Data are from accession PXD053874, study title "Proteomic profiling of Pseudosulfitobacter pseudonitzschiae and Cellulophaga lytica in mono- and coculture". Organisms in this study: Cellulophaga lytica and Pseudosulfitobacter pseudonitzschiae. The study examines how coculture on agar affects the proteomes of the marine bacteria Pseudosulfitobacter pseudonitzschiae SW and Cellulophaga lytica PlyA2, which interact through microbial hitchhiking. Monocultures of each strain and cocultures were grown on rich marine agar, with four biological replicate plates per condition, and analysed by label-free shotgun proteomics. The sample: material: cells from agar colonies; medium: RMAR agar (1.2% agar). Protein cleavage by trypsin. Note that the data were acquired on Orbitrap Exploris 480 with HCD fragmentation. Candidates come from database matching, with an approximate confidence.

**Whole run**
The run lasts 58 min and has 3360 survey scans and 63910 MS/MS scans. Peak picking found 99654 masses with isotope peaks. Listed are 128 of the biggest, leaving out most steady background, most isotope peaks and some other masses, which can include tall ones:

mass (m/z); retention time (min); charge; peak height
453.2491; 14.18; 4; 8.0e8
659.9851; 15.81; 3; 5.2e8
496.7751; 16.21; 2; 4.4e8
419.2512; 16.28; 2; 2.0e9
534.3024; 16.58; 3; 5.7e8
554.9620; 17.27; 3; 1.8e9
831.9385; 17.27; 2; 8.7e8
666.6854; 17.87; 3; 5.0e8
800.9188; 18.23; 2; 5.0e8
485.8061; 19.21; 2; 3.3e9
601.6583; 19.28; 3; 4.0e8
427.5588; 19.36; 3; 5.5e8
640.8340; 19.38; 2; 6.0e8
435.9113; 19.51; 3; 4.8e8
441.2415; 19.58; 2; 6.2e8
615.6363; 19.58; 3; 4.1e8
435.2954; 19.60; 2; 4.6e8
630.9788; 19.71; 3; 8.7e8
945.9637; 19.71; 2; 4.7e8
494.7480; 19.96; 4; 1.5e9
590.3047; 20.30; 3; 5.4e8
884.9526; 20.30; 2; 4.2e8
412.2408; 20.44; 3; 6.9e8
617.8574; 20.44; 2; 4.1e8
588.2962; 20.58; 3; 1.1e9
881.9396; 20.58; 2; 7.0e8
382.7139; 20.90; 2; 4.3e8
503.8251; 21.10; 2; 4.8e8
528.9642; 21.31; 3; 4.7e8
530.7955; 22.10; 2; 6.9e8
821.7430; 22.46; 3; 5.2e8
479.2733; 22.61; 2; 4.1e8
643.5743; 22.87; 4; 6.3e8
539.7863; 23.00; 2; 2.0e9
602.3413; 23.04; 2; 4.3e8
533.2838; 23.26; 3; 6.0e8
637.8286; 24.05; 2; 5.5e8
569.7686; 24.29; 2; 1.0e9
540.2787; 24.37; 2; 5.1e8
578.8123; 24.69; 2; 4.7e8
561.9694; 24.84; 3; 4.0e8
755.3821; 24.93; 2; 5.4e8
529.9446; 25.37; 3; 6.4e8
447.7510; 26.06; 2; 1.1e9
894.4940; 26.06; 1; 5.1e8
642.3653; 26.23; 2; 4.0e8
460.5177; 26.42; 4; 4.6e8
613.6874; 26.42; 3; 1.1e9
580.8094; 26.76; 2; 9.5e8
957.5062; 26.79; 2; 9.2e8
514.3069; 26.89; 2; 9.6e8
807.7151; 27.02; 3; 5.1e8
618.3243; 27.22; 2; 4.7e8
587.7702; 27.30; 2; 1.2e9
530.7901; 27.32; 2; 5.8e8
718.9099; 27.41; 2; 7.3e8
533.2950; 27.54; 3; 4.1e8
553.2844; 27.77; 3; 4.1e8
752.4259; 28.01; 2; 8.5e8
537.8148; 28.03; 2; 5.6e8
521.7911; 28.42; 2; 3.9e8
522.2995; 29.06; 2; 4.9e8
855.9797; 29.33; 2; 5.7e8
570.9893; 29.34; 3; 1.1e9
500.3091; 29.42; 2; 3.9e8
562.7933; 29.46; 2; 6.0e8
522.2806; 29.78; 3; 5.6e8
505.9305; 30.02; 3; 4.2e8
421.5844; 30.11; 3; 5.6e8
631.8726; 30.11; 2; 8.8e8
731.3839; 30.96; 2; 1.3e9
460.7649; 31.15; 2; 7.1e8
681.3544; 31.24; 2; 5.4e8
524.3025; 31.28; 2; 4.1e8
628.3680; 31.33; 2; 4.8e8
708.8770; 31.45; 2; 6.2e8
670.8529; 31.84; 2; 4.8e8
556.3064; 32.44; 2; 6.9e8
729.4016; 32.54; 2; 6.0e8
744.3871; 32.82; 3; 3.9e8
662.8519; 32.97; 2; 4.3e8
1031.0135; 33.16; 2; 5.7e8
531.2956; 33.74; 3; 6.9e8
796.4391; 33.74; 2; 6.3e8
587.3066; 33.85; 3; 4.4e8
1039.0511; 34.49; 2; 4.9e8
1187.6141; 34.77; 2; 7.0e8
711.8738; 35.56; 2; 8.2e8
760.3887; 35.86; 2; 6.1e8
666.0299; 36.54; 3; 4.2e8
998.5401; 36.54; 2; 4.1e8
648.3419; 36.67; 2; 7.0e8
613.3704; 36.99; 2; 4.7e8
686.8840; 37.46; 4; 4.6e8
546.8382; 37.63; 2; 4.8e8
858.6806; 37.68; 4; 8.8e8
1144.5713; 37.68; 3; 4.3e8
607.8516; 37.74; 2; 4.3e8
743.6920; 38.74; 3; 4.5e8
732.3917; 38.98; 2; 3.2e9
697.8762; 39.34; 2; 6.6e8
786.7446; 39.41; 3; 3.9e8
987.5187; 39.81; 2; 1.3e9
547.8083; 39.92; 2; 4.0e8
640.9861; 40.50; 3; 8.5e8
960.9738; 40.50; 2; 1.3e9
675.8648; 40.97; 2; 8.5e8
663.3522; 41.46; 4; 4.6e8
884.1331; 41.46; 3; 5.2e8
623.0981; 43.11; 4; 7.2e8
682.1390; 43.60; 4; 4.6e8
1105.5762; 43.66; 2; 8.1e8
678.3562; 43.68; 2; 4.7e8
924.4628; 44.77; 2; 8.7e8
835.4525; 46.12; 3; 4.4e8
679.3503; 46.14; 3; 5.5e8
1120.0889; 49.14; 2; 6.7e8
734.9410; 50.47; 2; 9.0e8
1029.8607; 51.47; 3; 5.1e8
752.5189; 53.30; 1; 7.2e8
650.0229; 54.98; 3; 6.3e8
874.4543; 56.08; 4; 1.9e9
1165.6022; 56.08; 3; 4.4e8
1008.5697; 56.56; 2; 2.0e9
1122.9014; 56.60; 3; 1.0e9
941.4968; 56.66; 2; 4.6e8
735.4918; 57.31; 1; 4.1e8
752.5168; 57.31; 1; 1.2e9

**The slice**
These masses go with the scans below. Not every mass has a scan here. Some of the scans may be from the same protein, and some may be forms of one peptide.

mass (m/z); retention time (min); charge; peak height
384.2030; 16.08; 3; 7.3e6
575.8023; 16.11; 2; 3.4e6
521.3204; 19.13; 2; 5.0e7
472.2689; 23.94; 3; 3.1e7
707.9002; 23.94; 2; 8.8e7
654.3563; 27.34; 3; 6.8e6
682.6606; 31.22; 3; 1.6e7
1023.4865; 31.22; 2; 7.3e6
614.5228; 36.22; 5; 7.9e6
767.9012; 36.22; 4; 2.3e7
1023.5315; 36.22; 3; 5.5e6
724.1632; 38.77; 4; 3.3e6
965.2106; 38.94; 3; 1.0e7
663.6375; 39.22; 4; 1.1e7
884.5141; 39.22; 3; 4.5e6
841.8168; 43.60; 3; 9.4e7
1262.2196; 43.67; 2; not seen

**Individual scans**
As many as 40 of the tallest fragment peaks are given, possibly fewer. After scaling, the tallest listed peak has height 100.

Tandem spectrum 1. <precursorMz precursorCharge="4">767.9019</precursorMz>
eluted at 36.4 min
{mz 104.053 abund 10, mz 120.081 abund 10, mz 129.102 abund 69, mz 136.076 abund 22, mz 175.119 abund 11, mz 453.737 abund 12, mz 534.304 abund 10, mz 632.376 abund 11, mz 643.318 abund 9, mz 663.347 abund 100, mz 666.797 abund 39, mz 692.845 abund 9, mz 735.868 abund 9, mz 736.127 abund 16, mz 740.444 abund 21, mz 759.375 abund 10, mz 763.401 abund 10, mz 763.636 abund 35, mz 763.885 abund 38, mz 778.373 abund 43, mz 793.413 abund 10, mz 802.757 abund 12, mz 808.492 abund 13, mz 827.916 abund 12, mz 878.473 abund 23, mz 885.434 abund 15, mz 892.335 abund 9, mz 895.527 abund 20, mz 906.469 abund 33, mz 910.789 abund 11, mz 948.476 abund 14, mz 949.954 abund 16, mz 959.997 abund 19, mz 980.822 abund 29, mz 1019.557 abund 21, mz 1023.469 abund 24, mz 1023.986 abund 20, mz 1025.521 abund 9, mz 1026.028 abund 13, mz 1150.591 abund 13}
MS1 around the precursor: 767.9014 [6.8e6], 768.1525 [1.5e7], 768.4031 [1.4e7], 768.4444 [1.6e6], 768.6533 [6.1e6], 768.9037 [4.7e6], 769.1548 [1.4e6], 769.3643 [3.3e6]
Proposed peptide: KPLLENLSKFEDNGVAYMIKDPEVYR
Estimated probability: 0.99
Assignments:
{mz 104.053 abund 10 M immonium, mz 120.081 abund 10 F immonium, mz 129.102 abund 69 unassigned, mz 136.076 abund 22 Y immonium, mz 175.119 abund 11 y1, mz 453.737 abund 12 y7++, mz 534.304 abund 10 unassigned, mz 632.376 abund 11 unassigned, mz 643.318 abund 9 unassigned, mz 663.347 abund 100 y5, mz 666.797 abund 39 unassigned, mz 692.845 abund 9 y11++, mz 735.868 abund 9 unassigned, mz 736.127 abund 16 unassigned, mz 740.444 abund 21 unassigned, mz 759.375 abund 10 unassigned, mz 763.401 abund 10 precursor-H2O++++, mz 763.636 abund 35 precursor-NH3++++, mz 763.885 abund 38 precursor-NH3++++ M+1, mz 778.373 abund 43 y6, mz 793.413 abund 10 b14++, mz 802.757 abund 12 b21+++, mz 808.492 abund 13 b7, mz 827.916 abund 12 y14++, mz 878.473 abund 23 b16++, mz 885.434 abund 15 y15++, mz 892.335 abund 9 unassigned, mz 895.527 abund 20 b8, mz 906.469 abund 33 y7, mz 910.789 abund 11 y23+++, mz 948.476 abund 14 y24+++, mz 949.954 abund 16 y16++, mz 959.997 abund 19 b17++, mz 980.822 abund 29 y25+++, mz 1019.557 abund 21 y8, mz 1023.469 abund 24 unassigned, mz 1023.986 abund 20 unassigned, mz 1025.521 abund 9 b18++, mz 1026.028 abund 13 b18++ M+1, mz 1150.591 abund 13 y9}

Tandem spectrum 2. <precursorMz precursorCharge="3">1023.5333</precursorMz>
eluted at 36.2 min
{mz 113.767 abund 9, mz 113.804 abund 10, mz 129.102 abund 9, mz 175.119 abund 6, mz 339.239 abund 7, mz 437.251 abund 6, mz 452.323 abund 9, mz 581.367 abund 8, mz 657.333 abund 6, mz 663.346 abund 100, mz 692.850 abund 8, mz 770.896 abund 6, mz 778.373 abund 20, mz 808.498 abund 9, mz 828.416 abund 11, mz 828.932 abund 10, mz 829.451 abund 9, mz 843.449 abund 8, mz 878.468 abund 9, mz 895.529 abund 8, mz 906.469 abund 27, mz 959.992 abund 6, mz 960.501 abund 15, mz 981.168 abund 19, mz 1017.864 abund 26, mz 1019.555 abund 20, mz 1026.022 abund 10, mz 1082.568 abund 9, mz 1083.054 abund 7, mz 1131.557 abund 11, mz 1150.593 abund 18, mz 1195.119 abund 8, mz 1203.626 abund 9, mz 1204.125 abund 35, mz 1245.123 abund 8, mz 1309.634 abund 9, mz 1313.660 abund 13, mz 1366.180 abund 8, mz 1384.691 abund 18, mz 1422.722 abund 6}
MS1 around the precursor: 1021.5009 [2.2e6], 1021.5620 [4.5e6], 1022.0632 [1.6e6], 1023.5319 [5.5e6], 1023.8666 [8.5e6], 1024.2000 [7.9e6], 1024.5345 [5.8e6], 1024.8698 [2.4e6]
The same neutral mass as scan 1, at another charge and at about the same time. Recurring here: scan 1's b17++, y1, y5, y6, y7, y8, y9 and y11++.
Proposed peptide: KPLLENLSKFEDNGVAYMIKDPEVYR
Estimated probability: 0.99
Assignments:
{mz 113.767 abund 9 unassigned, mz 113.804 abund 10 unassigned, mz 129.102 abund 9 unassigned, mz 175.119 abund 6 y1, mz 339.239 abund 7 b3, mz 437.251 abund 6 y3, mz 452.323 abund 9 b4, mz 581.367 abund 8 b5, mz 657.333 abund 6 y10++, mz 663.346 abund 100 y5, mz 692.850 abund 8 y11++, mz 770.896 abund 6 y13++, mz 778.373 abund 20 y6, mz 808.498 abund 9 b7, mz 828.416 abund 11 unassigned, mz 828.932 abund 10 unassigned, mz 829.451 abund 9 unassigned, mz 843.449 abund 8 unassigned, mz 878.468 abund 9 b16++, mz 895.529 abund 8 b8, mz 906.469 abund 27 y7, mz 959.992 abund 6 b17++, mz 960.501 abund 15 unassigned, mz 981.168 abund 19 unassigned, mz 1017.864 abund 26 precursor-NH3+++, mz 1019.555 abund 20 y8, mz 1026.022 abund 10 unassigned, mz 1082.568 abund 9 unassigned, mz 1083.054 abund 7 unassigned, mz 1131.557 abund 11 unassigned, mz 1150.593 abund 18 y9, mz 1195.119 abund 8 b21-NH3++, mz 1203.626 abund 9 b21++, mz 1204.125 abund 35 unassigned, mz 1245.123 abund 8 unassigned, mz 1309.634 abund 9 unassigned, mz 1313.660 abund 13 y10, mz 1366.180 abund 8 unassigned, mz 1384.691 abund 18 y11, mz 1422.722 abund 6 unassigned}

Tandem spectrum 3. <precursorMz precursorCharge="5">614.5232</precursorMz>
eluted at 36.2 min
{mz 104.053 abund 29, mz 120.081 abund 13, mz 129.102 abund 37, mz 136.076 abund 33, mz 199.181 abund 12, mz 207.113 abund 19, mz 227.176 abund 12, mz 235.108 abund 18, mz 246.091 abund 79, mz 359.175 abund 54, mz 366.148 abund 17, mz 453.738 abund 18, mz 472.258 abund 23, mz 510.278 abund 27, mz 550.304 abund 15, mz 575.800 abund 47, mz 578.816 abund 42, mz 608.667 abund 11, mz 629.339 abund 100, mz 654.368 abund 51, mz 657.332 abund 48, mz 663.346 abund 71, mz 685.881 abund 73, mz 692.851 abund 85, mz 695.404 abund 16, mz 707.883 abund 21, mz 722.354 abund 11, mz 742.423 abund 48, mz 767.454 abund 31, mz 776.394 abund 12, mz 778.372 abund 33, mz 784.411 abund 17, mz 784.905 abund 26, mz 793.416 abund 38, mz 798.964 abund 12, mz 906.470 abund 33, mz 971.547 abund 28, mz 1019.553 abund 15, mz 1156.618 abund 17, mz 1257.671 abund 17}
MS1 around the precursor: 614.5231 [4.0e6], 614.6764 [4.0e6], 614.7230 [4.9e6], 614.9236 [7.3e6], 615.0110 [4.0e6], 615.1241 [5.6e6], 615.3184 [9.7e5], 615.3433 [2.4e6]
Same neutral mass as scan 1, in a different charge state and at about the same time. Recurring here: scan 1's b14++, y5, y6, y7, y7++, y8 and y11++.
Proposed peptide: KPLLENLSKFEDNGVAYMIKDPEVYR
Estimated probability: 0.90
Assignments:
{mz 104.053 abund 29 M immonium, mz 120.081 abund 13 F immonium, mz 129.102 abund 37 unassigned, mz 136.076 abund 33 Y immonium, mz 199.181 abund 12 int. LL-CO, mz 207.113 abund 19 int. AY-CO, mz 227.176 abund 12 int. LL, mz 235.108 abund 18 int. AY, mz 246.091 abund 79 unassigned, mz 359.175 abund 54 unassigned, mz 366.148 abund 17 int. AYM, mz 453.738 abund 18 y7++, mz 472.258 abund 23 b12+++, mz 510.278 abund 27 y8++, mz 550.304 abund 15 unassigned, mz 575.800 abund 47 y9++, mz 578.816 abund 42 unassigned, mz 608.667 abund 11 unassigned, mz 629.339 abund 100 unassigned, mz 654.368 abund 51 unassigned, mz 657.332 abund 48 y10++, mz 663.346 abund 71 y5, mz 685.881 abund 73 unassigned, mz 692.851 abund 85 y11++, mz 695.404 abund 16 b6, mz 707.883 abund 21 b12++, mz 722.354 abund 11 unassigned, mz 742.423 abund 48 unassigned, mz 767.454 abund 31 unassigned, mz 776.394 abund 12 unassigned, mz 778.372 abund 33 y6, mz 784.411 abund 17 b14-H2O++, mz 784.905 abund 26 b14-NH3++, mz 793.416 abund 38 b14++, mz 798.964 abund 12 unassigned, mz 906.470 abund 33 y7, mz 971.547 abund 28 unassigned, mz 1019.553 abund 15 y8, mz 1156.618 abund 17 unassigned, mz 1257.671 abund 17 unassigned}

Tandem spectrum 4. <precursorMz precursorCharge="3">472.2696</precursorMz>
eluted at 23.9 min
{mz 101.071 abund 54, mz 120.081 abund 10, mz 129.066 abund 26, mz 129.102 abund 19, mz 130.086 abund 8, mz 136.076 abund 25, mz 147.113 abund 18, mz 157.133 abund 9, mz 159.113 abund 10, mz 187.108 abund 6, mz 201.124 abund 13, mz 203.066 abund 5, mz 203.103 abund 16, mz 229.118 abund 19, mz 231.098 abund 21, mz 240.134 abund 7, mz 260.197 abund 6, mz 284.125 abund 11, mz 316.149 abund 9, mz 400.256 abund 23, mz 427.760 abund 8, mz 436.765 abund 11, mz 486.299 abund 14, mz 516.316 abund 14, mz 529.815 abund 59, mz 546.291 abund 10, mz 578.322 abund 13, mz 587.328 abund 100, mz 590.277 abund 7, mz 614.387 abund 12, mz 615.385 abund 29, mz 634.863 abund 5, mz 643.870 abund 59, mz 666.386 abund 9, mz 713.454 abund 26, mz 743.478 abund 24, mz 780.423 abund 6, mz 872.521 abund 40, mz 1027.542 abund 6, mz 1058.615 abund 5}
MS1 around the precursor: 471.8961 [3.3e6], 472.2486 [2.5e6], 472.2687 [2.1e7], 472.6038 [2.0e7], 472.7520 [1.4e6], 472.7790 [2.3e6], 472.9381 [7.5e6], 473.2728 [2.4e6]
Proposed peptide: GALDSVEKVQQLK
Estimated probability: 0.99
Assignments:
{mz 101.071 abund 54 a2, mz 120.081 abund 10 unassigned, mz 129.066 abund 26 b2, mz 129.102 abund 19 y1-H2O, mz 130.086 abund 8 y1-NH3, mz 136.076 abund 25 unassigned, mz 147.113 abund 18 y1, mz 157.133 abund 9 unassigned, mz 159.113 abund 10 int. SV-CO, mz 187.108 abund 6 int. SV, mz 201.124 abund 13 int. LD-CO, mz 203.066 abund 5 int. DS, mz 203.103 abund 16 unassigned, mz 229.118 abund 19 int. LD, mz 231.098 abund 21 unassigned, mz 240.134 abund 7 unassigned, mz 260.197 abund 6 y2, mz 284.125 abund 11 unassigned, mz 316.149 abund 9 int. LDS, mz 400.256 abund 23 unassigned, mz 427.760 abund 8 y7-H2O++, mz 436.765 abund 11 y7++, mz 486.299 abund 14 y8++, mz 516.316 abund 14 y4, mz 529.815 abund 59 y9++, mz 546.291 abund 10 unassigned, mz 578.322 abund 13 y10-H2O++, mz 587.328 abund 100 y10++, mz 590.277 abund 7 unassigned, mz 614.387 abund 12 unassigned, mz 615.385 abund 29 y5, mz 634.863 abund 5 y11-H2O++, mz 643.870 abund 59 y11++, mz 666.386 abund 9 unassigned, mz 713.454 abund 26 unassigned, mz 743.478 abund 24 y6, mz 780.423 abund 6 unassigned, mz 872.521 abund 40 y7, mz 1027.542 abund 6 b10, mz 1058.615 abund 5 y9}

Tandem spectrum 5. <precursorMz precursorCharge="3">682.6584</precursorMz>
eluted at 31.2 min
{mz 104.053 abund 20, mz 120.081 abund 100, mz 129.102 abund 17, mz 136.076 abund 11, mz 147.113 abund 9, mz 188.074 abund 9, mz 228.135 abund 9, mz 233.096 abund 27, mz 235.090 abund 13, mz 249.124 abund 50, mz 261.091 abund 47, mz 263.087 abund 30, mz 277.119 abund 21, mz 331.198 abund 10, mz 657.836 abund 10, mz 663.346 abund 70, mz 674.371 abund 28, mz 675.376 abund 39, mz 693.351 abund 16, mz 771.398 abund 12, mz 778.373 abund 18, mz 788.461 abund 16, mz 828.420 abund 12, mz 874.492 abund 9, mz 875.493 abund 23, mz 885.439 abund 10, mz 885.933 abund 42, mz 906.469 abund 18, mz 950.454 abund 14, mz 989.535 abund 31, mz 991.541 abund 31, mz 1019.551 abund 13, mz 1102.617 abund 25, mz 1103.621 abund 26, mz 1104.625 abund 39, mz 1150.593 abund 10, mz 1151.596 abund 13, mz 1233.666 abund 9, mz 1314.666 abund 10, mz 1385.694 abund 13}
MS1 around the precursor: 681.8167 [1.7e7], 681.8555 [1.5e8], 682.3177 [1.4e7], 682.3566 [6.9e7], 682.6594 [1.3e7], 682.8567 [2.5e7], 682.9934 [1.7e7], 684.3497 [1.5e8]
Compared with scan 2, this peptide measures about 1022.62 Da lighter. Recurring here: scan 2's y5, y6, y7, y8 and y9.
Proposed peptide: FEDNGVAYMIKDPEVYR
Estimated probability: 0.90
Assignments:
{mz 104.053 abund 20 M immonium, mz 120.081 abund 100 F immonium, mz 129.102 abund 17 unassigned, mz 136.076 abund 11 Y immonium, mz 147.113 abund 9 unassigned, mz 188.074 abund 9 unassigned, mz 228.135 abund 9 int. GVA, mz 233.096 abund 27 unassigned, mz 235.090 abund 13 unassigned, mz 249.124 abund 50 a2, mz 261.091 abund 47 unassigned, mz 263.087 abund 30 unassigned, mz 277.119 abund 21 b2, mz 331.198 abund 10 unassigned, mz 657.836 abund 10 unassigned, mz 663.346 abund 70 y5, mz 674.371 abund 28 unassigned, mz 675.376 abund 39 unassigned, mz 693.351 abund 16 unassigned, mz 771.398 abund 12 unassigned, mz 778.373 abund 18 y6, mz 788.461 abund 16 unassigned, mz 828.420 abund 12 unassigned, mz 874.492 abund 9 unassigned, mz 875.493 abund 23 unassigned, mz 885.439 abund 10 unassigned, mz 885.933 abund 42 unassigned, mz 906.469 abund 18 y7, mz 950.454 abund 14 unassigned, mz 989.535 abund 31 unassigned, mz 991.541 abund 31 unassigned, mz 1019.551 abund 13 y8, mz 1102.617 abund 25 unassigned, mz 1103.621 abund 26 unassigned, mz 1104.625 abund 39 unassigned, mz 1150.593 abund 10 y9, mz 1151.596 abund 13 y9 M+1, mz 1233.666 abund 9 unassigned, mz 1314.666 abund 10 unassigned, mz 1385.694 abund 13 unassigned}

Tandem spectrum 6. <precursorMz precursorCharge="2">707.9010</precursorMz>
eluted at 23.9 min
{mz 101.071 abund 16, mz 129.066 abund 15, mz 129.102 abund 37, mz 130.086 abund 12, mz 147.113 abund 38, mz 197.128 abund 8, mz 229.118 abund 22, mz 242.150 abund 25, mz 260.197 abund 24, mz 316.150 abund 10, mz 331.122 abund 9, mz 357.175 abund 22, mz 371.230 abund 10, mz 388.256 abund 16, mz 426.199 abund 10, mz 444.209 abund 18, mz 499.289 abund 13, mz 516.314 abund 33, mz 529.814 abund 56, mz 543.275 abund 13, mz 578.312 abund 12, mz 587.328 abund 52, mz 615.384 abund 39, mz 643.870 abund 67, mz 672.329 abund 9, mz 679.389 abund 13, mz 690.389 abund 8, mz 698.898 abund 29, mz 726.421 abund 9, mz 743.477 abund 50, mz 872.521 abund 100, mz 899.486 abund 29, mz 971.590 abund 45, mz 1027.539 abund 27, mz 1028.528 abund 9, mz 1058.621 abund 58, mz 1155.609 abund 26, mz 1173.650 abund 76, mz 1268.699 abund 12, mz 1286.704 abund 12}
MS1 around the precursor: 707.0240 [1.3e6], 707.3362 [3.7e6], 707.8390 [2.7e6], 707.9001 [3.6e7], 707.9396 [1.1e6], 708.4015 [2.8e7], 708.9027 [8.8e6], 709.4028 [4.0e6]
Same neutral mass as scan 4, at another charge and at about the same time. The peaks in common include that scan's y4, y5, y6, y7, y9, y9++, y10++ and y11++.
Proposed peptide: GALDSVEKVQQLK
Estimated probability: 0.99
Assignments:
{mz 101.071 abund 16 a2, mz 129.066 abund 15 b2, mz 129.102 abund 37 y1-H2O, mz 130.086 abund 12 y1-NH3, mz 147.113 abund 38 y1, mz 197.128 abund 8 unassigned, mz 229.118 abund 22 int. LD, mz 242.150 abund 25 b3, mz 260.197 abund 24 y2, mz 316.150 abund 10 int. LDS, mz 331.122 abund 9 unassigned, mz 357.175 abund 22 b4, mz 371.230 abund 10 y3-NH3, mz 388.256 abund 16 y3, mz 426.199 abund 10 b5-H2O, mz 444.209 abund 18 b5, mz 499.289 abund 13 y4-NH3, mz 516.314 abund 33 y4, mz 529.814 abund 56 y9++, mz 543.275 abund 13 b6, mz 578.312 abund 12 unassigned, mz 587.328 abund 52 y10++, mz 615.384 abund 39 y5, mz 643.870 abund 67 y11++, mz 672.329 abund 9 unassigned, mz 679.389 abund 13 y12++, mz 690.389 abund 8 unassigned, mz 698.898 abund 29 precursor-H2O++, mz 726.421 abund 9 unassigned, mz 743.477 abund 50 y6, mz 872.521 abund 100 y7, mz 899.486 abund 29 b9, mz 971.590 abund 45 y8, mz 1027.539 abund 27 b10, mz 1028.528 abund 9 unassigned, mz 1058.621 abund 58 y9, mz 1155.609 abund 26 b11, mz 1173.650 abund 76 y10, mz 1268.699 abund 12 unassigned, mz 1286.704 abund 12 unassigned}

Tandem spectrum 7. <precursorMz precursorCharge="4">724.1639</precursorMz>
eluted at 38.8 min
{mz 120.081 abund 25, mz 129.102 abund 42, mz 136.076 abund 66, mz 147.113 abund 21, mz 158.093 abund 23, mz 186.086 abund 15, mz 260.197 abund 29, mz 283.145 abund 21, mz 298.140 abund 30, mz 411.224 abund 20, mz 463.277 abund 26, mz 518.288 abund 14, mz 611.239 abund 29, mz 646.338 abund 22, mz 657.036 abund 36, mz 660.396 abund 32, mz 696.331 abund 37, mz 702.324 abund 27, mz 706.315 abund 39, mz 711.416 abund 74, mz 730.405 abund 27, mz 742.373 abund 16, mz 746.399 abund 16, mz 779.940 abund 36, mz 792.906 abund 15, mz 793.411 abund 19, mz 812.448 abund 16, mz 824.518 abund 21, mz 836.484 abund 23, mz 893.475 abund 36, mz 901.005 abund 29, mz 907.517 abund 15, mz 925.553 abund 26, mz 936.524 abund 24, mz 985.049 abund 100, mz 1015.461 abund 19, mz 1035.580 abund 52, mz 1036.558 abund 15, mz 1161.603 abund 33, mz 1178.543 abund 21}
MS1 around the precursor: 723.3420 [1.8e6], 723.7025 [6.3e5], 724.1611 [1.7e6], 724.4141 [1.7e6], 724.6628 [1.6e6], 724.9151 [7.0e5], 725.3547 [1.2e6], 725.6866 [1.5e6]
Proposed peptide: NAGKINLITPAEIVGLKGDDTLTAVEIK
Estimated probability: 0.90
Assignments:
{mz 120.081 abund 25 unassigned, mz 129.102 abund 42 y1-H2O, mz 136.076 abund 66 unassigned, mz 147.113 abund 21 y1, mz 158.093 abund 23 a2, mz 186.086 abund 15 b2, mz 260.197 abund 29 y2, mz 283.145 abund 21 unassigned, mz 298.140 abund 30 int. PAE, mz 411.224 abund 20 int. PAEI, mz 463.277 abund 26 b9++, mz 518.288 abund 14 unassigned, mz 611.239 abund 29 unassigned, mz 646.338 abund 22 unassigned, mz 657.036 abund 36 y19+++, mz 660.396 abund 32 y6, mz 696.331 abund 37 unassigned, mz 702.324 abund 27 unassigned, mz 706.315 abund 39 unassigned, mz 711.416 abund 74 b7, mz 730.405 abund 27 y14++, mz 742.373 abund 16 unassigned, mz 746.399 abund 16 unassigned, mz 779.940 abund 36 y15++, mz 792.906 abund 15 unassigned, mz 793.411 abund 19 unassigned, mz 812.448 abund 16 unassigned, mz 824.518 abund 21 unassigned, mz 836.484 abund 23 y16++, mz 893.475 abund 36 unassigned, mz 901.005 abund 29 y17++, mz 907.517 abund 15 unassigned, mz 925.553 abund 26 b9, mz 936.524 abund 24 y18++, mz 985.049 abund 100 y19++, mz 1015.461 abund 19 unassigned, mz 1035.580 abund 52 y20++, mz 1036.558 abund 15 unassigned, mz 1161.603 abund 33 y11, mz 1178.543 abund 21 unassigned}

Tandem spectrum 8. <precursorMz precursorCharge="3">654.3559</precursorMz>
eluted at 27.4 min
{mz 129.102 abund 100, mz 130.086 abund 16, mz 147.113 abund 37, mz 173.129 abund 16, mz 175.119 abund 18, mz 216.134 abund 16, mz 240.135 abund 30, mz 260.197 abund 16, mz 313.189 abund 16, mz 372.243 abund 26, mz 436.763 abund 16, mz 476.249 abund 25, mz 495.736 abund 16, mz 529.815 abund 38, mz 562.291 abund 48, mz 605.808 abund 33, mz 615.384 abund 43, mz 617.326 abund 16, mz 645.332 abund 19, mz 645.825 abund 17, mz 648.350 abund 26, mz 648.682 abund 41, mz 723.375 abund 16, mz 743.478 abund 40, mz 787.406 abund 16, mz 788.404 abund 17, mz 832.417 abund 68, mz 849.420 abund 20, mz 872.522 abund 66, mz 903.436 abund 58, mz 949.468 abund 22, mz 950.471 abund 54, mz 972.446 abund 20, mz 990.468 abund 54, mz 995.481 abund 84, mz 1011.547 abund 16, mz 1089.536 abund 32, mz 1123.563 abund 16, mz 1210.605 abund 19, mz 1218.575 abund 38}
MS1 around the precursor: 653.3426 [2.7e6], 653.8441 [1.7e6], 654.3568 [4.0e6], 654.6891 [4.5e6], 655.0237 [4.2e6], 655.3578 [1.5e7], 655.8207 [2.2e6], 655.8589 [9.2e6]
Relative to scan 6, the neutral mass is about 546.26 Da heavier. Recurring here: that scan's y1, y2, y5, y6, y7 and y9++. Moved by the same mass: that scan's b3 to 788.40 (b7 here), b4 to 903.44 (b8 here), b5 to 990.47 (b9 here), b6 to 1089.54 (b10 here).
Proposed peptide: NEFRGALDSVEKVQQLK
Estimated probability: 0.99
Assignments:
{mz 129.102 abund 100 y1-H2O, mz 130.086 abund 16 y1-NH3, mz 147.113 abund 37 y1, mz 173.129 abund 16 unassigned, mz 175.119 abund 18 unassigned, mz 216.134 abund 16 unassigned, mz 240.135 abund 30 unassigned, mz 260.197 abund 16 y2, mz 313.189 abund 16 unassigned, mz 372.243 abund 26 y6++, mz 436.763 abund 16 y7++, mz 476.249 abund 25 unassigned, mz 495.736 abund 16 b9++, mz 529.815 abund 38 y9++, mz 562.291 abund 48 unassigned, mz 605.808 abund 33 unassigned, mz 615.384 abund 43 y5, mz 617.326 abund 16 unassigned, mz 645.332 abund 19 unassigned, mz 645.825 abund 17 unassigned, mz 648.350 abund 26 precursor-H2O+++, mz 648.682 abund 41 precursor-NH3+++, mz 723.375 abund 16 b13++, mz 743.478 abund 40 y6, mz 787.406 abund 16 b14++, mz 788.404 abund 17 b7, mz 832.417 abund 68 unassigned, mz 849.420 abund 20 unassigned, mz 872.522 abund 66 y7, mz 903.436 abund 58 b8, mz 949.468 abund 22 unassigned, mz 950.471 abund 54 unassigned, mz 972.446 abund 20 unassigned, mz 990.468 abund 54 b9, mz 995.481 abund 84 unassigned, mz 1011.547 abund 16 unassigned, mz 1089.536 abund 32 b10, mz 1123.563 abund 16 unassigned, mz 1210.605 abund 19 unassigned, mz 1218.575 abund 38 b11}

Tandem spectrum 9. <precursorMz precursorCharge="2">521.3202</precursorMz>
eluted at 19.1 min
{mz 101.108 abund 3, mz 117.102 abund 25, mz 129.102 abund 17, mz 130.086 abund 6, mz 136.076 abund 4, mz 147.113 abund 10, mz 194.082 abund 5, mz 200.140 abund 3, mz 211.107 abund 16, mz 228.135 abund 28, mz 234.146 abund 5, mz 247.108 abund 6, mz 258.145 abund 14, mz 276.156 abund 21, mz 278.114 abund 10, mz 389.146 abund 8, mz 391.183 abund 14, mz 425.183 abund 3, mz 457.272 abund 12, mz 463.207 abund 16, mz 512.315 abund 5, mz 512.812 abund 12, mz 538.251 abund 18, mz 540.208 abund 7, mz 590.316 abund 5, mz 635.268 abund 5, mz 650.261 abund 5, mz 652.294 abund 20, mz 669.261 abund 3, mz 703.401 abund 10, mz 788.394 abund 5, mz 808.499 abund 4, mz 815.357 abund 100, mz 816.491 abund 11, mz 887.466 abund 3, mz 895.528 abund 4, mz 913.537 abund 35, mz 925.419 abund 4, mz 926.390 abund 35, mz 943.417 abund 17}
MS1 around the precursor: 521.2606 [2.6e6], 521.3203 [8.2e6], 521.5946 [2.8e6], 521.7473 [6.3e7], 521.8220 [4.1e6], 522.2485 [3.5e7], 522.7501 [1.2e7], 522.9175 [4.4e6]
Proposed peptide: KPLLENLSK
Estimated probability: 0.99
Assignments:
{mz 101.108 abund 3 a1, mz 117.102 abund 25 unassigned, mz 129.102 abund 17 y1-H2O, mz 130.086 abund 6 y1-NH3, mz 136.076 abund 4 unassigned, mz 147.113 abund 10 y1, mz 194.082 abund 5 unassigned, mz 200.140 abund 3 unassigned, mz 211.107 abund 16 unassigned, mz 228.135 abund 28 unassigned, mz 234.146 abund 5 y2, mz 247.108 abund 6 unassigned, mz 258.145 abund 14 unassigned, mz 276.156 abund 21 unassigned, mz 278.114 abund 10 unassigned, mz 389.146 abund 8 unassigned, mz 391.183 abund 14 unassigned, mz 425.183 abund 3 unassigned, mz 457.272 abund 12 y8++, mz 463.207 abund 16 unassigned, mz 512.315 abund 5 precursor-H2O++, mz 512.812 abund 12 precursor-NH3++, mz 538.251 abund 18 unassigned, mz 540.208 abund 7 unassigned, mz 590.316 abund 5 y5, mz 635.268 abund 5 unassigned, mz 650.261 abund 5 unassigned, mz 652.294 abund 20 unassigned, mz 669.261 abund 3 unassigned, mz 703.401 abund 10 y6, mz 788.394 abund 5 unassigned, mz 808.499 abund 4 b7, mz 815.357 abund 100 unassigned, mz 816.491 abund 11 y7, mz 887.466 abund 3 unassigned, mz 895.528 abund 4 b8, mz 913.537 abund 35 y8, mz 925.419 abund 4 unassigned, mz 926.390 abund 35 unassigned, mz 943.417 abund 17 unassigned}
Looks chimeric with: VQYNFDEK (2+, m/z 521.75): b2 228.14, y2 276.16, y3 391.18, y4 538.25, y5 652.29, y6 815.36, y7 943.42

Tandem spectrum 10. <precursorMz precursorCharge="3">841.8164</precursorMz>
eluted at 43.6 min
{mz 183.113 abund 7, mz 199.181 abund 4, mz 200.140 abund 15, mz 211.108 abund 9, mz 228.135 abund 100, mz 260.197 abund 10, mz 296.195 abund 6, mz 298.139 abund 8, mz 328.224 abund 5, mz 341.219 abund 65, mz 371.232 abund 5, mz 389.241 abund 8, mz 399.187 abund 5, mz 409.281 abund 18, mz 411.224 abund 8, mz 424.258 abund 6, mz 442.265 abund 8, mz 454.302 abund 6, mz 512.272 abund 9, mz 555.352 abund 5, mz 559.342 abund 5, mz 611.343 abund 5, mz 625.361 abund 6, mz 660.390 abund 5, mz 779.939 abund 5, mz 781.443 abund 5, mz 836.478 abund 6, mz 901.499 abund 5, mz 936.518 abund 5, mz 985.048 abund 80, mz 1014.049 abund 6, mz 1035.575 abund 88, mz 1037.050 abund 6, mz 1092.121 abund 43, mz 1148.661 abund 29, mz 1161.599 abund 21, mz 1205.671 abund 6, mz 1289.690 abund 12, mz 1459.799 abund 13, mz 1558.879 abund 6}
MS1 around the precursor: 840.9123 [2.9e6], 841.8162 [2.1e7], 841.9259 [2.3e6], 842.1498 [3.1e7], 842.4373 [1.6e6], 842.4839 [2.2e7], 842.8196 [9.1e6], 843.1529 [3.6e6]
Relative to scan 7, the neutral mass is about 370.20 Da lighter. Recurring here: that scan's y2, y6, y11, y15++, y16++, y18++, y19++ and y20++. Shifted by that mass: scan 7's b7 to 341.22 (b3 here), b9 to 555.35 (b5 here).
Proposed peptide: INLITPAEIVGLKGDDTLTAVEIK
Estimated probability: 0.99
Assignments:
{mz 183.113 abund 7 unassigned, mz 199.181 abund 4 unassigned, mz 200.140 abund 15 a2, mz 211.108 abund 9 b2-NH3, mz 228.135 abund 100 b2, mz 260.197 abund 10 y2, mz 296.195 abund 6 unassigned, mz 298.139 abund 8 int. PAE, mz 328.224 abund 5 int. LIT, mz 341.219 abund 65 b3, mz 371.232 abund 5 y3-H2O, mz 389.241 abund 8 y3, mz 399.187 abund 5 int. TPAE, mz 409.281 abund 18 unassigned, mz 411.224 abund 8 int. PAEI, mz 424.258 abund 6 unassigned, mz 442.265 abund 8 int. NLIT, mz 454.302 abund 6 b4, mz 512.272 abund 9 unassigned, mz 555.352 abund 5 b5, mz 559.342 abund 5 y5, mz 611.343 abund 5 unassigned, mz 625.361 abund 6 unassigned, mz 660.390 abund 5 y6, mz 779.939 abund 5 y15++, mz 781.443 abund 5 unassigned, mz 836.478 abund 6 y16++, mz 901.499 abund 5 unassigned, mz 936.518 abund 5 y18++, mz 985.048 abund 80 y19++, mz 1014.049 abund 6 unassigned, mz 1035.575 abund 88 y20++, mz 1037.050 abund 6 unassigned, mz 1092.121 abund 43 y21++, mz 1148.661 abund 29 y22++, mz 1161.599 abund 21 y11, mz 1205.671 abund 6 y23++, mz 1289.690 abund 12 y12, mz 1459.799 abund 13 y14, mz 1558.879 abund 6 y15}

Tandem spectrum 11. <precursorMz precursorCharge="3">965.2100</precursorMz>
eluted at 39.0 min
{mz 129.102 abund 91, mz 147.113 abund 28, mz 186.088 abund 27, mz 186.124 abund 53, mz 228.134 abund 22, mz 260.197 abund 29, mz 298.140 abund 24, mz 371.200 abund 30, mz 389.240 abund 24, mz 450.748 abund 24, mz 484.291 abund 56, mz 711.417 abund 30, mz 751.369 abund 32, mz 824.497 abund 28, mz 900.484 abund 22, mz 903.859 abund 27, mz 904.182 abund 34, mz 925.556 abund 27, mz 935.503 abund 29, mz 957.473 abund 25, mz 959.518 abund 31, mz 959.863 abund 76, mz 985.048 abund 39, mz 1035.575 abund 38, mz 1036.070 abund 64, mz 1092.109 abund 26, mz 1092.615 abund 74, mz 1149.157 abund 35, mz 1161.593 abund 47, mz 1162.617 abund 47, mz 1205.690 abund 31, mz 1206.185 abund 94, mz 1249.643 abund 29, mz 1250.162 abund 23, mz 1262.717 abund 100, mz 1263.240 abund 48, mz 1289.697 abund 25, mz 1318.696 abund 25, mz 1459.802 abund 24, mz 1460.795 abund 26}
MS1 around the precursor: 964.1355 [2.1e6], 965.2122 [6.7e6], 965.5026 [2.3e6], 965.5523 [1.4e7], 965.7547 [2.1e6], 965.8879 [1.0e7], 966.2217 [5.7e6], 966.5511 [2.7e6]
Same neutral mass as scan 7, in a different charge state and at about the same time. Recurring here: that scan's b2, b7, b9, y1, y2, y11, y19++ and y20++.
Proposed peptide: NAGKINLITPAEIVGLKGDDTLTAVEIK
Estimated probability: 0.90
Assignments:
{mz 129.102 abund 91 y1-H2O, mz 147.113 abund 28 y1, mz 186.088 abund 27 b2, mz 186.124 abund 53 unassigned, mz 228.134 abund 22 unassigned, mz 260.197 abund 29 y2, mz 298.140 abund 24 int. PAE, mz 371.200 abund 30 b4, mz 389.240 abund 24 y3, mz 450.748 abund 24 unassigned, mz 484.291 abund 56 b5, mz 711.417 abund 30 b7, mz 751.369 abund 32 unassigned, mz 824.497 abund 28 b8, mz 900.484 abund 22 unassigned, mz 903.859 abund 27 unassigned, mz 904.182 abund 34 unassigned, mz 925.556 abund 27 b9, mz 935.503 abund 29 unassigned, mz 957.473 abund 25 unassigned, mz 959.518 abund 31 unassigned, mz 959.863 abund 76 unassigned, mz 985.048 abund 39 y19++, mz 1035.575 abund 38 y20++, mz 1036.070 abund 64 y20++ M+1, mz 1092.109 abund 26 y21++, mz 1092.615 abund 74 unassigned, mz 1149.157 abund 35 unassigned, mz 1161.593 abund 47 y11, mz 1162.617 abund 47 unassigned, mz 1205.690 abund 31 y23++, mz 1206.185 abund 94 unassigned, mz 1249.643 abund 29 unassigned, mz 1250.162 abund 23 unassigned, mz 1262.717 abund 100 unassigned, mz 1263.240 abund 48 unassigned, mz 1289.697 abund 25 y12, mz 1318.696 abund 25 unassigned, mz 1459.802 abund 24 y14, mz 1460.795 abund 26 y14 M+1}

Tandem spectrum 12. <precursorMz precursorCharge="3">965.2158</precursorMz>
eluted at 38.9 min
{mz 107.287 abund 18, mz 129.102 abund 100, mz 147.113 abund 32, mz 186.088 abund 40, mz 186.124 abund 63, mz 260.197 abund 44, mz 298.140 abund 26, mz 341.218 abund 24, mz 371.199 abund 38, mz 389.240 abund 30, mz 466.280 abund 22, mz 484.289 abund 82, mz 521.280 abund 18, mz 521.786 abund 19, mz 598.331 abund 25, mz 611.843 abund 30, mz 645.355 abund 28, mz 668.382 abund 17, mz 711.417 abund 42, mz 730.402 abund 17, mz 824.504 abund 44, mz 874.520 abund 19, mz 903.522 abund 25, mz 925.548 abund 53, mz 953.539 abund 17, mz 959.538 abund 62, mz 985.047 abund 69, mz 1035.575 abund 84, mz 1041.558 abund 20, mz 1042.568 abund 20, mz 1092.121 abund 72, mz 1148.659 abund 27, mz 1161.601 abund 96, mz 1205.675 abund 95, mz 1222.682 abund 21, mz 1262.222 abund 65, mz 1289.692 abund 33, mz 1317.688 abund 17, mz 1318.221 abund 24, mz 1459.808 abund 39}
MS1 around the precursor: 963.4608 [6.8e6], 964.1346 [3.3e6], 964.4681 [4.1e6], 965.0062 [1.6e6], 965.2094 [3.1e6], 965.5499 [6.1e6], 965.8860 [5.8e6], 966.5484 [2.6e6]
The same neutral mass as scan 7, at another charge and at about the same time. The peaks in common include scan 7's b7, b9, y1, y2, y11, y14++, y19++ and y20++.
Proposed peptide: NAGKINLITPAEIVGLKGDDTLTAVEIK
Estimated probability: 0.99
Assignments:
{mz 107.287 abund 18 unassigned, mz 129.102 abund 100 y1-H2O, mz 147.113 abund 32 y1, mz 186.088 abund 40 b2, mz 186.124 abund 63 int. GK, mz 260.197 abund 44 y2, mz 298.140 abund 26 int. PAE, mz 341.218 abund 24 int. INL, mz 371.199 abund 38 b4, mz 389.240 abund 30 y3, mz 466.280 abund 22 b5-H2O, mz 484.289 abund 82 b5, mz 521.280 abund 18 unassigned, mz 521.786 abund 19 unassigned, mz 598.331 abund 25 b6, mz 611.843 abund 30 b12++, mz 645.355 abund 28 y12++, mz 668.382 abund 17 b13++, mz 711.417 abund 42 b7, mz 730.402 abund 17 y14++, mz 824.504 abund 44 b8, mz 874.520 abund 19 y8, mz 903.522 abund 25 y26+++, mz 925.548 abund 53 b9, mz 953.539 abund 17 unassigned, mz 959.538 abund 62 precursor-NH3+++, mz 985.047 abund 69 y19++, mz 1035.575 abund 84 y20++, mz 1041.558 abund 20 unassigned, mz 1042.568 abund 20 unassigned, mz 1092.121 abund 72 y21++, mz 1148.659 abund 27 y22++, mz 1161.601 abund 96 y11, mz 1205.675 abund 95 y23++, mz 1222.682 abund 21 b12, mz 1262.222 abund 65 y24++, mz 1289.692 abund 33 y12, mz 1317.688 abund 17 unassigned, mz 1318.221 abund 24 unassigned, mz 1459.808 abund 39 y14}

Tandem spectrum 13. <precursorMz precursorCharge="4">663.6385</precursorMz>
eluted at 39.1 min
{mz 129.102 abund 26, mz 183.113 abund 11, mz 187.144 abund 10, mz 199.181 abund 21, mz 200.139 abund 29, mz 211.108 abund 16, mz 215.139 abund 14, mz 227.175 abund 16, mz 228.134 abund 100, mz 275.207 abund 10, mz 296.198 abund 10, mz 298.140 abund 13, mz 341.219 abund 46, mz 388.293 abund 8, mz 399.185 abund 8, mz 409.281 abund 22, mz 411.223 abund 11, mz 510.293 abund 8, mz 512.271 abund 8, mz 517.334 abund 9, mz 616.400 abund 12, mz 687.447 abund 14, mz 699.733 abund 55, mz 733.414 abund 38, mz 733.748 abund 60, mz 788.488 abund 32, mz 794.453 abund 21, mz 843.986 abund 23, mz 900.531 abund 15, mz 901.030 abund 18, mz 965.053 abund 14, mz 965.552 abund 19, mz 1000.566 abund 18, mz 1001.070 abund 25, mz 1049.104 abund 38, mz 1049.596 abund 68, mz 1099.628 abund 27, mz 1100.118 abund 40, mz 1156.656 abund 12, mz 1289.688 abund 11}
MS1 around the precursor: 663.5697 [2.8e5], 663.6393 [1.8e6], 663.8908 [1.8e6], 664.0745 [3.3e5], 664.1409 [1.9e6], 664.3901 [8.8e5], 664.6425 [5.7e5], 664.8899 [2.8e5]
Against scan 10, this peptide measures about 128.10 Da heavier. Recurring here: scan 10's b2 and b3. Shifted by that mass: that scan's y2 to 388.29 (y3 here), y3 to 517.33 (y4 here), y5 to 687.45 (y6 here), y6 to 788.49 (y7 here), y11 to 1289.69 (y12 here).
Proposed peptide: INLITPAEIVGLKGDDTLTAVEIKK
Estimated probability: 0.99
Assignments:
{mz 129.102 abund 26 y1-H2O, mz 183.113 abund 11 unassigned, mz 187.144 abund 10 int. IT-CO, mz 199.181 abund 21 int. LI-CO, mz 200.139 abund 29 a2, mz 211.108 abund 16 b2-NH3, mz 215.139 abund 14 int. IT, mz 227.175 abund 16 int. LI, mz 228.134 abund 100 b2, mz 275.207 abund 10 y2, mz 296.198 abund 10 unassigned, mz 298.140 abund 13 int. PAE, mz 341.219 abund 46 b3, mz 388.293 abund 8 y3, mz 399.185 abund 8 int. TPAE, mz 409.281 abund 22 unassigned, mz 411.223 abund 11 int. PAEI, mz 510.293 abund 8 int. PAEIV, mz 512.271 abund 8 unassigned, mz 517.334 abund 9 y4, mz 616.400 abund 12 y5, mz 687.447 abund 14 y6, mz 699.733 abund 55 y20+++, mz 733.414 abund 38 y21+++, mz 733.748 abund 60 y21+++ M+1, mz 788.488 abund 32 y7, mz 794.453 abund 21 y15++, mz 843.986 abund 23 y16++, mz 900.531 abund 15 y17++, mz 901.030 abund 18 y17++ M+1, mz 965.053 abund 14 y18++, mz 965.552 abund 19 y18++ M+1, mz 1000.566 abund 18 y19++, mz 1001.070 abund 25 y19++ M+1, mz 1049.104 abund 38 y20++, mz 1049.596 abund 68 y20++ M+1, mz 1099.628 abund 27 y21++, mz 1100.118 abund 40 unassigned, mz 1156.656 abund 12 unassigned, mz 1289.688 abund 11 y12}

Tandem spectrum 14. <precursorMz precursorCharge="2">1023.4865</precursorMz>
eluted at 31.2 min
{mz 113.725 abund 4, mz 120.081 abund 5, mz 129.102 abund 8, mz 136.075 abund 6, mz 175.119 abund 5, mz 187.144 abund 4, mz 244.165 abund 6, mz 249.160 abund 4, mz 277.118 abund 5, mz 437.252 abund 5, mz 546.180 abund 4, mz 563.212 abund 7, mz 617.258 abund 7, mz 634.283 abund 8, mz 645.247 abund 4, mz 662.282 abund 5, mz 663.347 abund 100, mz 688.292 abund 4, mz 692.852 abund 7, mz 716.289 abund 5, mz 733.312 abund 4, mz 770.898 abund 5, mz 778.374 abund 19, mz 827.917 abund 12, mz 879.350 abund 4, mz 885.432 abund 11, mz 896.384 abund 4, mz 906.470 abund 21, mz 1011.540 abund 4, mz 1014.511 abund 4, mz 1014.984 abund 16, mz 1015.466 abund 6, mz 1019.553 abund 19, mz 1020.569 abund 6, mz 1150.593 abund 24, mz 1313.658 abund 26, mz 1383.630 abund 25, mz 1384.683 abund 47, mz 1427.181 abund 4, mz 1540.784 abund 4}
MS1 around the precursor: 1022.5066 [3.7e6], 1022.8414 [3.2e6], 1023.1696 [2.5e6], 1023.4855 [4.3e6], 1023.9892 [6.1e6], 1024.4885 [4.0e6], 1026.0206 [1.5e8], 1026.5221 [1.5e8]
The same neutral mass as scan 5, at another charge and at about the same time. The peaks in common include that scan's b2, y5, y6, y7, y8 and y9.
Proposed peptide: FEDNGVAYMIKDPEVYR
Estimated probability: 0.99
Assignments:
{mz 113.725 abund 4 unassigned, mz 120.081 abund 5 F immonium, mz 129.102 abund 8 unassigned, mz 136.075 abund 6 Y immonium, mz 175.119 abund 5 y1, mz 187.144 abund 4 unassigned, mz 244.165 abund 6 unassigned, mz 249.160 abund 4 unassigned, mz 277.118 abund 5 b2, mz 437.252 abund 5 y3, mz 546.180 abund 4 b5-NH3, mz 563.212 abund 7 b5, mz 617.258 abund 7 unassigned, mz 634.283 abund 8 a6, mz 645.247 abund 4 b6-NH3, mz 662.282 abund 5 b6, mz 663.347 abund 100 y5, mz 688.292 abund 4 unassigned, mz 692.852 abund 7 y11++, mz 716.289 abund 5 b7-NH3, mz 733.312 abund 4 b7, mz 770.898 abund 5 y13++, mz 778.374 abund 19 y6, mz 827.917 abund 12 y14++, mz 879.350 abund 4 b8-NH3, mz 885.432 abund 11 y15++, mz 896.384 abund 4 b8, mz 906.470 abund 21 y7, mz 1011.540 abund 4 unassigned, mz 1014.511 abund 4 unassigned, mz 1014.984 abund 16 unassigned, mz 1015.466 abund 6 unassigned, mz 1019.553 abund 19 y8, mz 1020.569 abund 6 unassigned, mz 1150.593 abund 24 y9, mz 1313.658 abund 26 y10, mz 1383.630 abund 25 b12, mz 1384.683 abund 47 y11, mz 1427.181 abund 4 unassigned, mz 1540.784 abund 4 y13}

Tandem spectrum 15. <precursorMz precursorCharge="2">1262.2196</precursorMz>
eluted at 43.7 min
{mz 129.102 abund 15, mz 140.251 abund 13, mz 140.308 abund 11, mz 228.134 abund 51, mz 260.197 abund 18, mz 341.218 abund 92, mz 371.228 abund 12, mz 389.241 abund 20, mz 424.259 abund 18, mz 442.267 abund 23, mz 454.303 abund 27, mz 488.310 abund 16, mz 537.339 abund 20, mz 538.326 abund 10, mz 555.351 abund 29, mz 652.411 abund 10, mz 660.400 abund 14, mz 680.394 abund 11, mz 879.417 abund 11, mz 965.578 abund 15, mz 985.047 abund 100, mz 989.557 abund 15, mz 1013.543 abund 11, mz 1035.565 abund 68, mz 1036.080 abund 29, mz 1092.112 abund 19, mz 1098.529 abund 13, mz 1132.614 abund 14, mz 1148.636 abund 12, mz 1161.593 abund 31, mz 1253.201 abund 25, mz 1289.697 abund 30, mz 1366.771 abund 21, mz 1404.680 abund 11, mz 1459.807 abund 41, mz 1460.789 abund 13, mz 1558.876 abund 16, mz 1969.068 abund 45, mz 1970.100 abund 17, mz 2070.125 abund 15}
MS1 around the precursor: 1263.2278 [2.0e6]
Same neutral mass as scan 10, in a different charge state and at about the same time. The peaks in common include scan 10's y11, y12, y14, y15, y19++, y20++, y21++ and y22++.
Proposed peptide: INLITPAEIVGLKGDDTLTAVEIK
Estimated probability: 0.99
Assignments:
{mz 129.102 abund 15 y1-H2O, mz 140.251 abund 13 unassigned, mz 140.308 abund 11 unassigned, mz 228.134 abund 51 b2, mz 260.197 abund 18 y2, mz 341.218 abund 92 b3, mz 371.228 abund 12 y3-H2O, mz 389.241 abund 20 y3, mz 424.259 abund 18 unassigned, mz 442.267 abund 23 int. NLIT, mz 454.303 abund 27 b4, mz 488.310 abund 16 y4, mz 537.339 abund 20 b5-H2O, mz 538.326 abund 10 b5-NH3, mz 555.351 abund 29 b5, mz 652.411 abund 10 b6, mz 660.400 abund 14 y6, mz 680.394 abund 11 unassigned, mz 879.417 abund 11 unassigned, mz 965.578 abund 15 b9, mz 985.047 abund 100 y19++, mz 989.557 abund 15 y9, mz 1013.543 abund 11 unassigned, mz 1035.565 abund 68 y20++, mz 1036.080 abund 29 unassigned, mz 1092.112 abund 19 y21++, mz 1098.529 abund 13 unassigned, mz 1132.614 abund 14 b22++, mz 1148.636 abund 12 y22++, mz 1161.593 abund 31 y11, mz 1253.201 abund 25 precursor-H2O++, mz 1289.697 abund 30 y12, mz 1366.771 abund 21 unassigned, mz 1404.680 abund 11 unassigned, mz 1459.807 abund 41 y14, mz 1460.789 abund 13 unassigned, mz 1558.876 abund 16 y15, mz 1969.068 abund 45 y19, mz 1970.100 abund 17 unassigned, mz 2070.125 abund 15 y20}

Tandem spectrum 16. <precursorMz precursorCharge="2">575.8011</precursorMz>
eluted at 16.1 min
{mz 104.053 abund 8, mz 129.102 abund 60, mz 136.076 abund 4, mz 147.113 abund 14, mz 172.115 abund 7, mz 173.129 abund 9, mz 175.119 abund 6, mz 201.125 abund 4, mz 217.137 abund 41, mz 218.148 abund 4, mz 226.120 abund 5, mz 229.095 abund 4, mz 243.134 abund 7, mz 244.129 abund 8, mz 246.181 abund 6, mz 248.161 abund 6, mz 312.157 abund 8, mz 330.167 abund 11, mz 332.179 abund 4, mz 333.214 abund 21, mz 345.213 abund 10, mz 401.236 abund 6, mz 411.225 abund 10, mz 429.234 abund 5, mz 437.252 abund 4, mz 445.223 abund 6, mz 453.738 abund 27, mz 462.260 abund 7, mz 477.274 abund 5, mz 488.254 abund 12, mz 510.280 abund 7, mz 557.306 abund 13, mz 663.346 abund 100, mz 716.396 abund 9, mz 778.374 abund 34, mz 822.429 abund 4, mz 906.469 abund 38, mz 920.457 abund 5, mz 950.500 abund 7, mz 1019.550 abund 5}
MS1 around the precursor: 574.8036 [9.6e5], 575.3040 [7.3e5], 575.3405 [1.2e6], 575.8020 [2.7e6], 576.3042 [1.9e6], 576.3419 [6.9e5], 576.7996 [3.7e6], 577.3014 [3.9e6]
Compared with scan 5, the neutral mass is about 895.37 Da lighter. Shared peaks include that scan's y5, y6, y7 and y8.
Proposed peptide: MIKDPEVYR
Estimated probability: 0.99
Assignments:
{mz 104.053 abund 8 M immonium, mz 129.102 abund 60 unassigned, mz 136.076 abund 4 Y immonium, mz 147.113 abund 14 unassigned, mz 172.115 abund 7 unassigned, mz 173.129 abund 9 unassigned, mz 175.119 abund 6 y1, mz 201.125 abund 4 unassigned, mz 217.137 abund 41 a2, mz 218.148 abund 4 unassigned, mz 226.120 abund 5 unassigned, mz 229.095 abund 4 unassigned, mz 243.134 abund 7 unassigned, mz 244.129 abund 8 int. KD, mz 246.181 abund 6 unassigned, mz 248.161 abund 6 unassigned, mz 312.157 abund 8 unassigned, mz 330.167 abund 11 unassigned, mz 332.179 abund 4 y5++, mz 333.214 abund 21 unassigned, mz 345.213 abund 10 unassigned, mz 401.236 abund 6 unassigned, mz 411.225 abund 10 unassigned, mz 429.234 abund 5 unassigned, mz 437.252 abund 4 y3, mz 445.223 abund 6 y7-NH3++, mz 453.738 abund 27 y7++, mz 462.260 abund 7 unassigned, mz 477.274 abund 5 unassigned, mz 488.254 abund 12 b4, mz 510.280 abund 7 y8++, mz 557.306 abund 13 unassigned, mz 663.346 abund 100 y5, mz 716.396 abund 9 unassigned, mz 778.374 abund 34 y6, mz 822.429 abund 4 unassigned, mz 906.469 abund 38 y7, mz 920.457 abund 5 unassigned, mz 950.500 abund 7 unassigned, mz 1019.550 abund 5 y8}

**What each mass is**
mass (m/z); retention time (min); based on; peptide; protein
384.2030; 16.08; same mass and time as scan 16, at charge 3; MIKDPEVYR; Ferredoxin--NADP reductase (F0RD24)
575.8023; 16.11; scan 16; MIKDPEVYR; Ferredoxin--NADP reductase (F0RD24)
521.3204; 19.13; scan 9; KPLLENLSK; Ferredoxin--NADP reductase (F0RD24)
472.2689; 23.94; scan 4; GALDSVEKVQQLK; Ferredoxin--NADP reductase (F0RD24)
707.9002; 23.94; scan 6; GALDSVEKVQQLK; Ferredoxin--NADP reductase (F0RD24)
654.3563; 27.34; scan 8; NEFRGALDSVEKVQQLK; Ferredoxin--NADP reductase (F0RD24)
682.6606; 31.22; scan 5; FEDNGVAYMIKDPEVYR; Ferredoxin--NADP reductase (F0RD24)
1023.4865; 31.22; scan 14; FEDNGVAYMIKDPEVYR; Ferredoxin--NADP reductase (F0RD24)
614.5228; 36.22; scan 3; KPLLENLSKFEDNGVAYMIKDPEVYR; Ferredoxin--NADP reductase (F0RD24)
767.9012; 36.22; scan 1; KPLLENLSKFEDNGVAYMIKDPEVYR; Ferredoxin--NADP reductase (F0RD24)
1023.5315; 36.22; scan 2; KPLLENLSKFEDNGVAYMIKDPEVYR; Ferredoxin--NADP reductase (F0RD24)
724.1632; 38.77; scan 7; NAGKINLITPAEIVGLKGDDTLTAVEIK; Ferredoxin--NADP reductase (F0RD24)
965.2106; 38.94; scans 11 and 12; NAGKINLITPAEIVGLKGDDTLTAVEIK; Ferredoxin--NADP reductase (F0RD24)
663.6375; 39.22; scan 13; INLITPAEIVGLKGDDTLTAVEIKK; Ferredoxin--NADP reductase (F0RD24)
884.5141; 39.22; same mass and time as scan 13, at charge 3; INLITPAEIVGLKGDDTLTAVEIKK; Ferredoxin--NADP reductase (F0RD24)
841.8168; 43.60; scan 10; INLITPAEIVGLKGDDTLTAVEIK; Ferredoxin--NADP reductase (F0RD24)
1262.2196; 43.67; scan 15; INLITPAEIVGLKGDDTLTAVEIK; Ferredoxin--NADP reductase (F0RD24)

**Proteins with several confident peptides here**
- Scans 1, 2, 3, 4, 5, 6, 7, 8, 9, 10, 11, 12, 13, 14, 15 and 16: 9 peptides of Ferredoxin--NADP reductase (Celly_0879, F0RD24). These scans cover residues 125-150 and 184-229 of its 352 residues.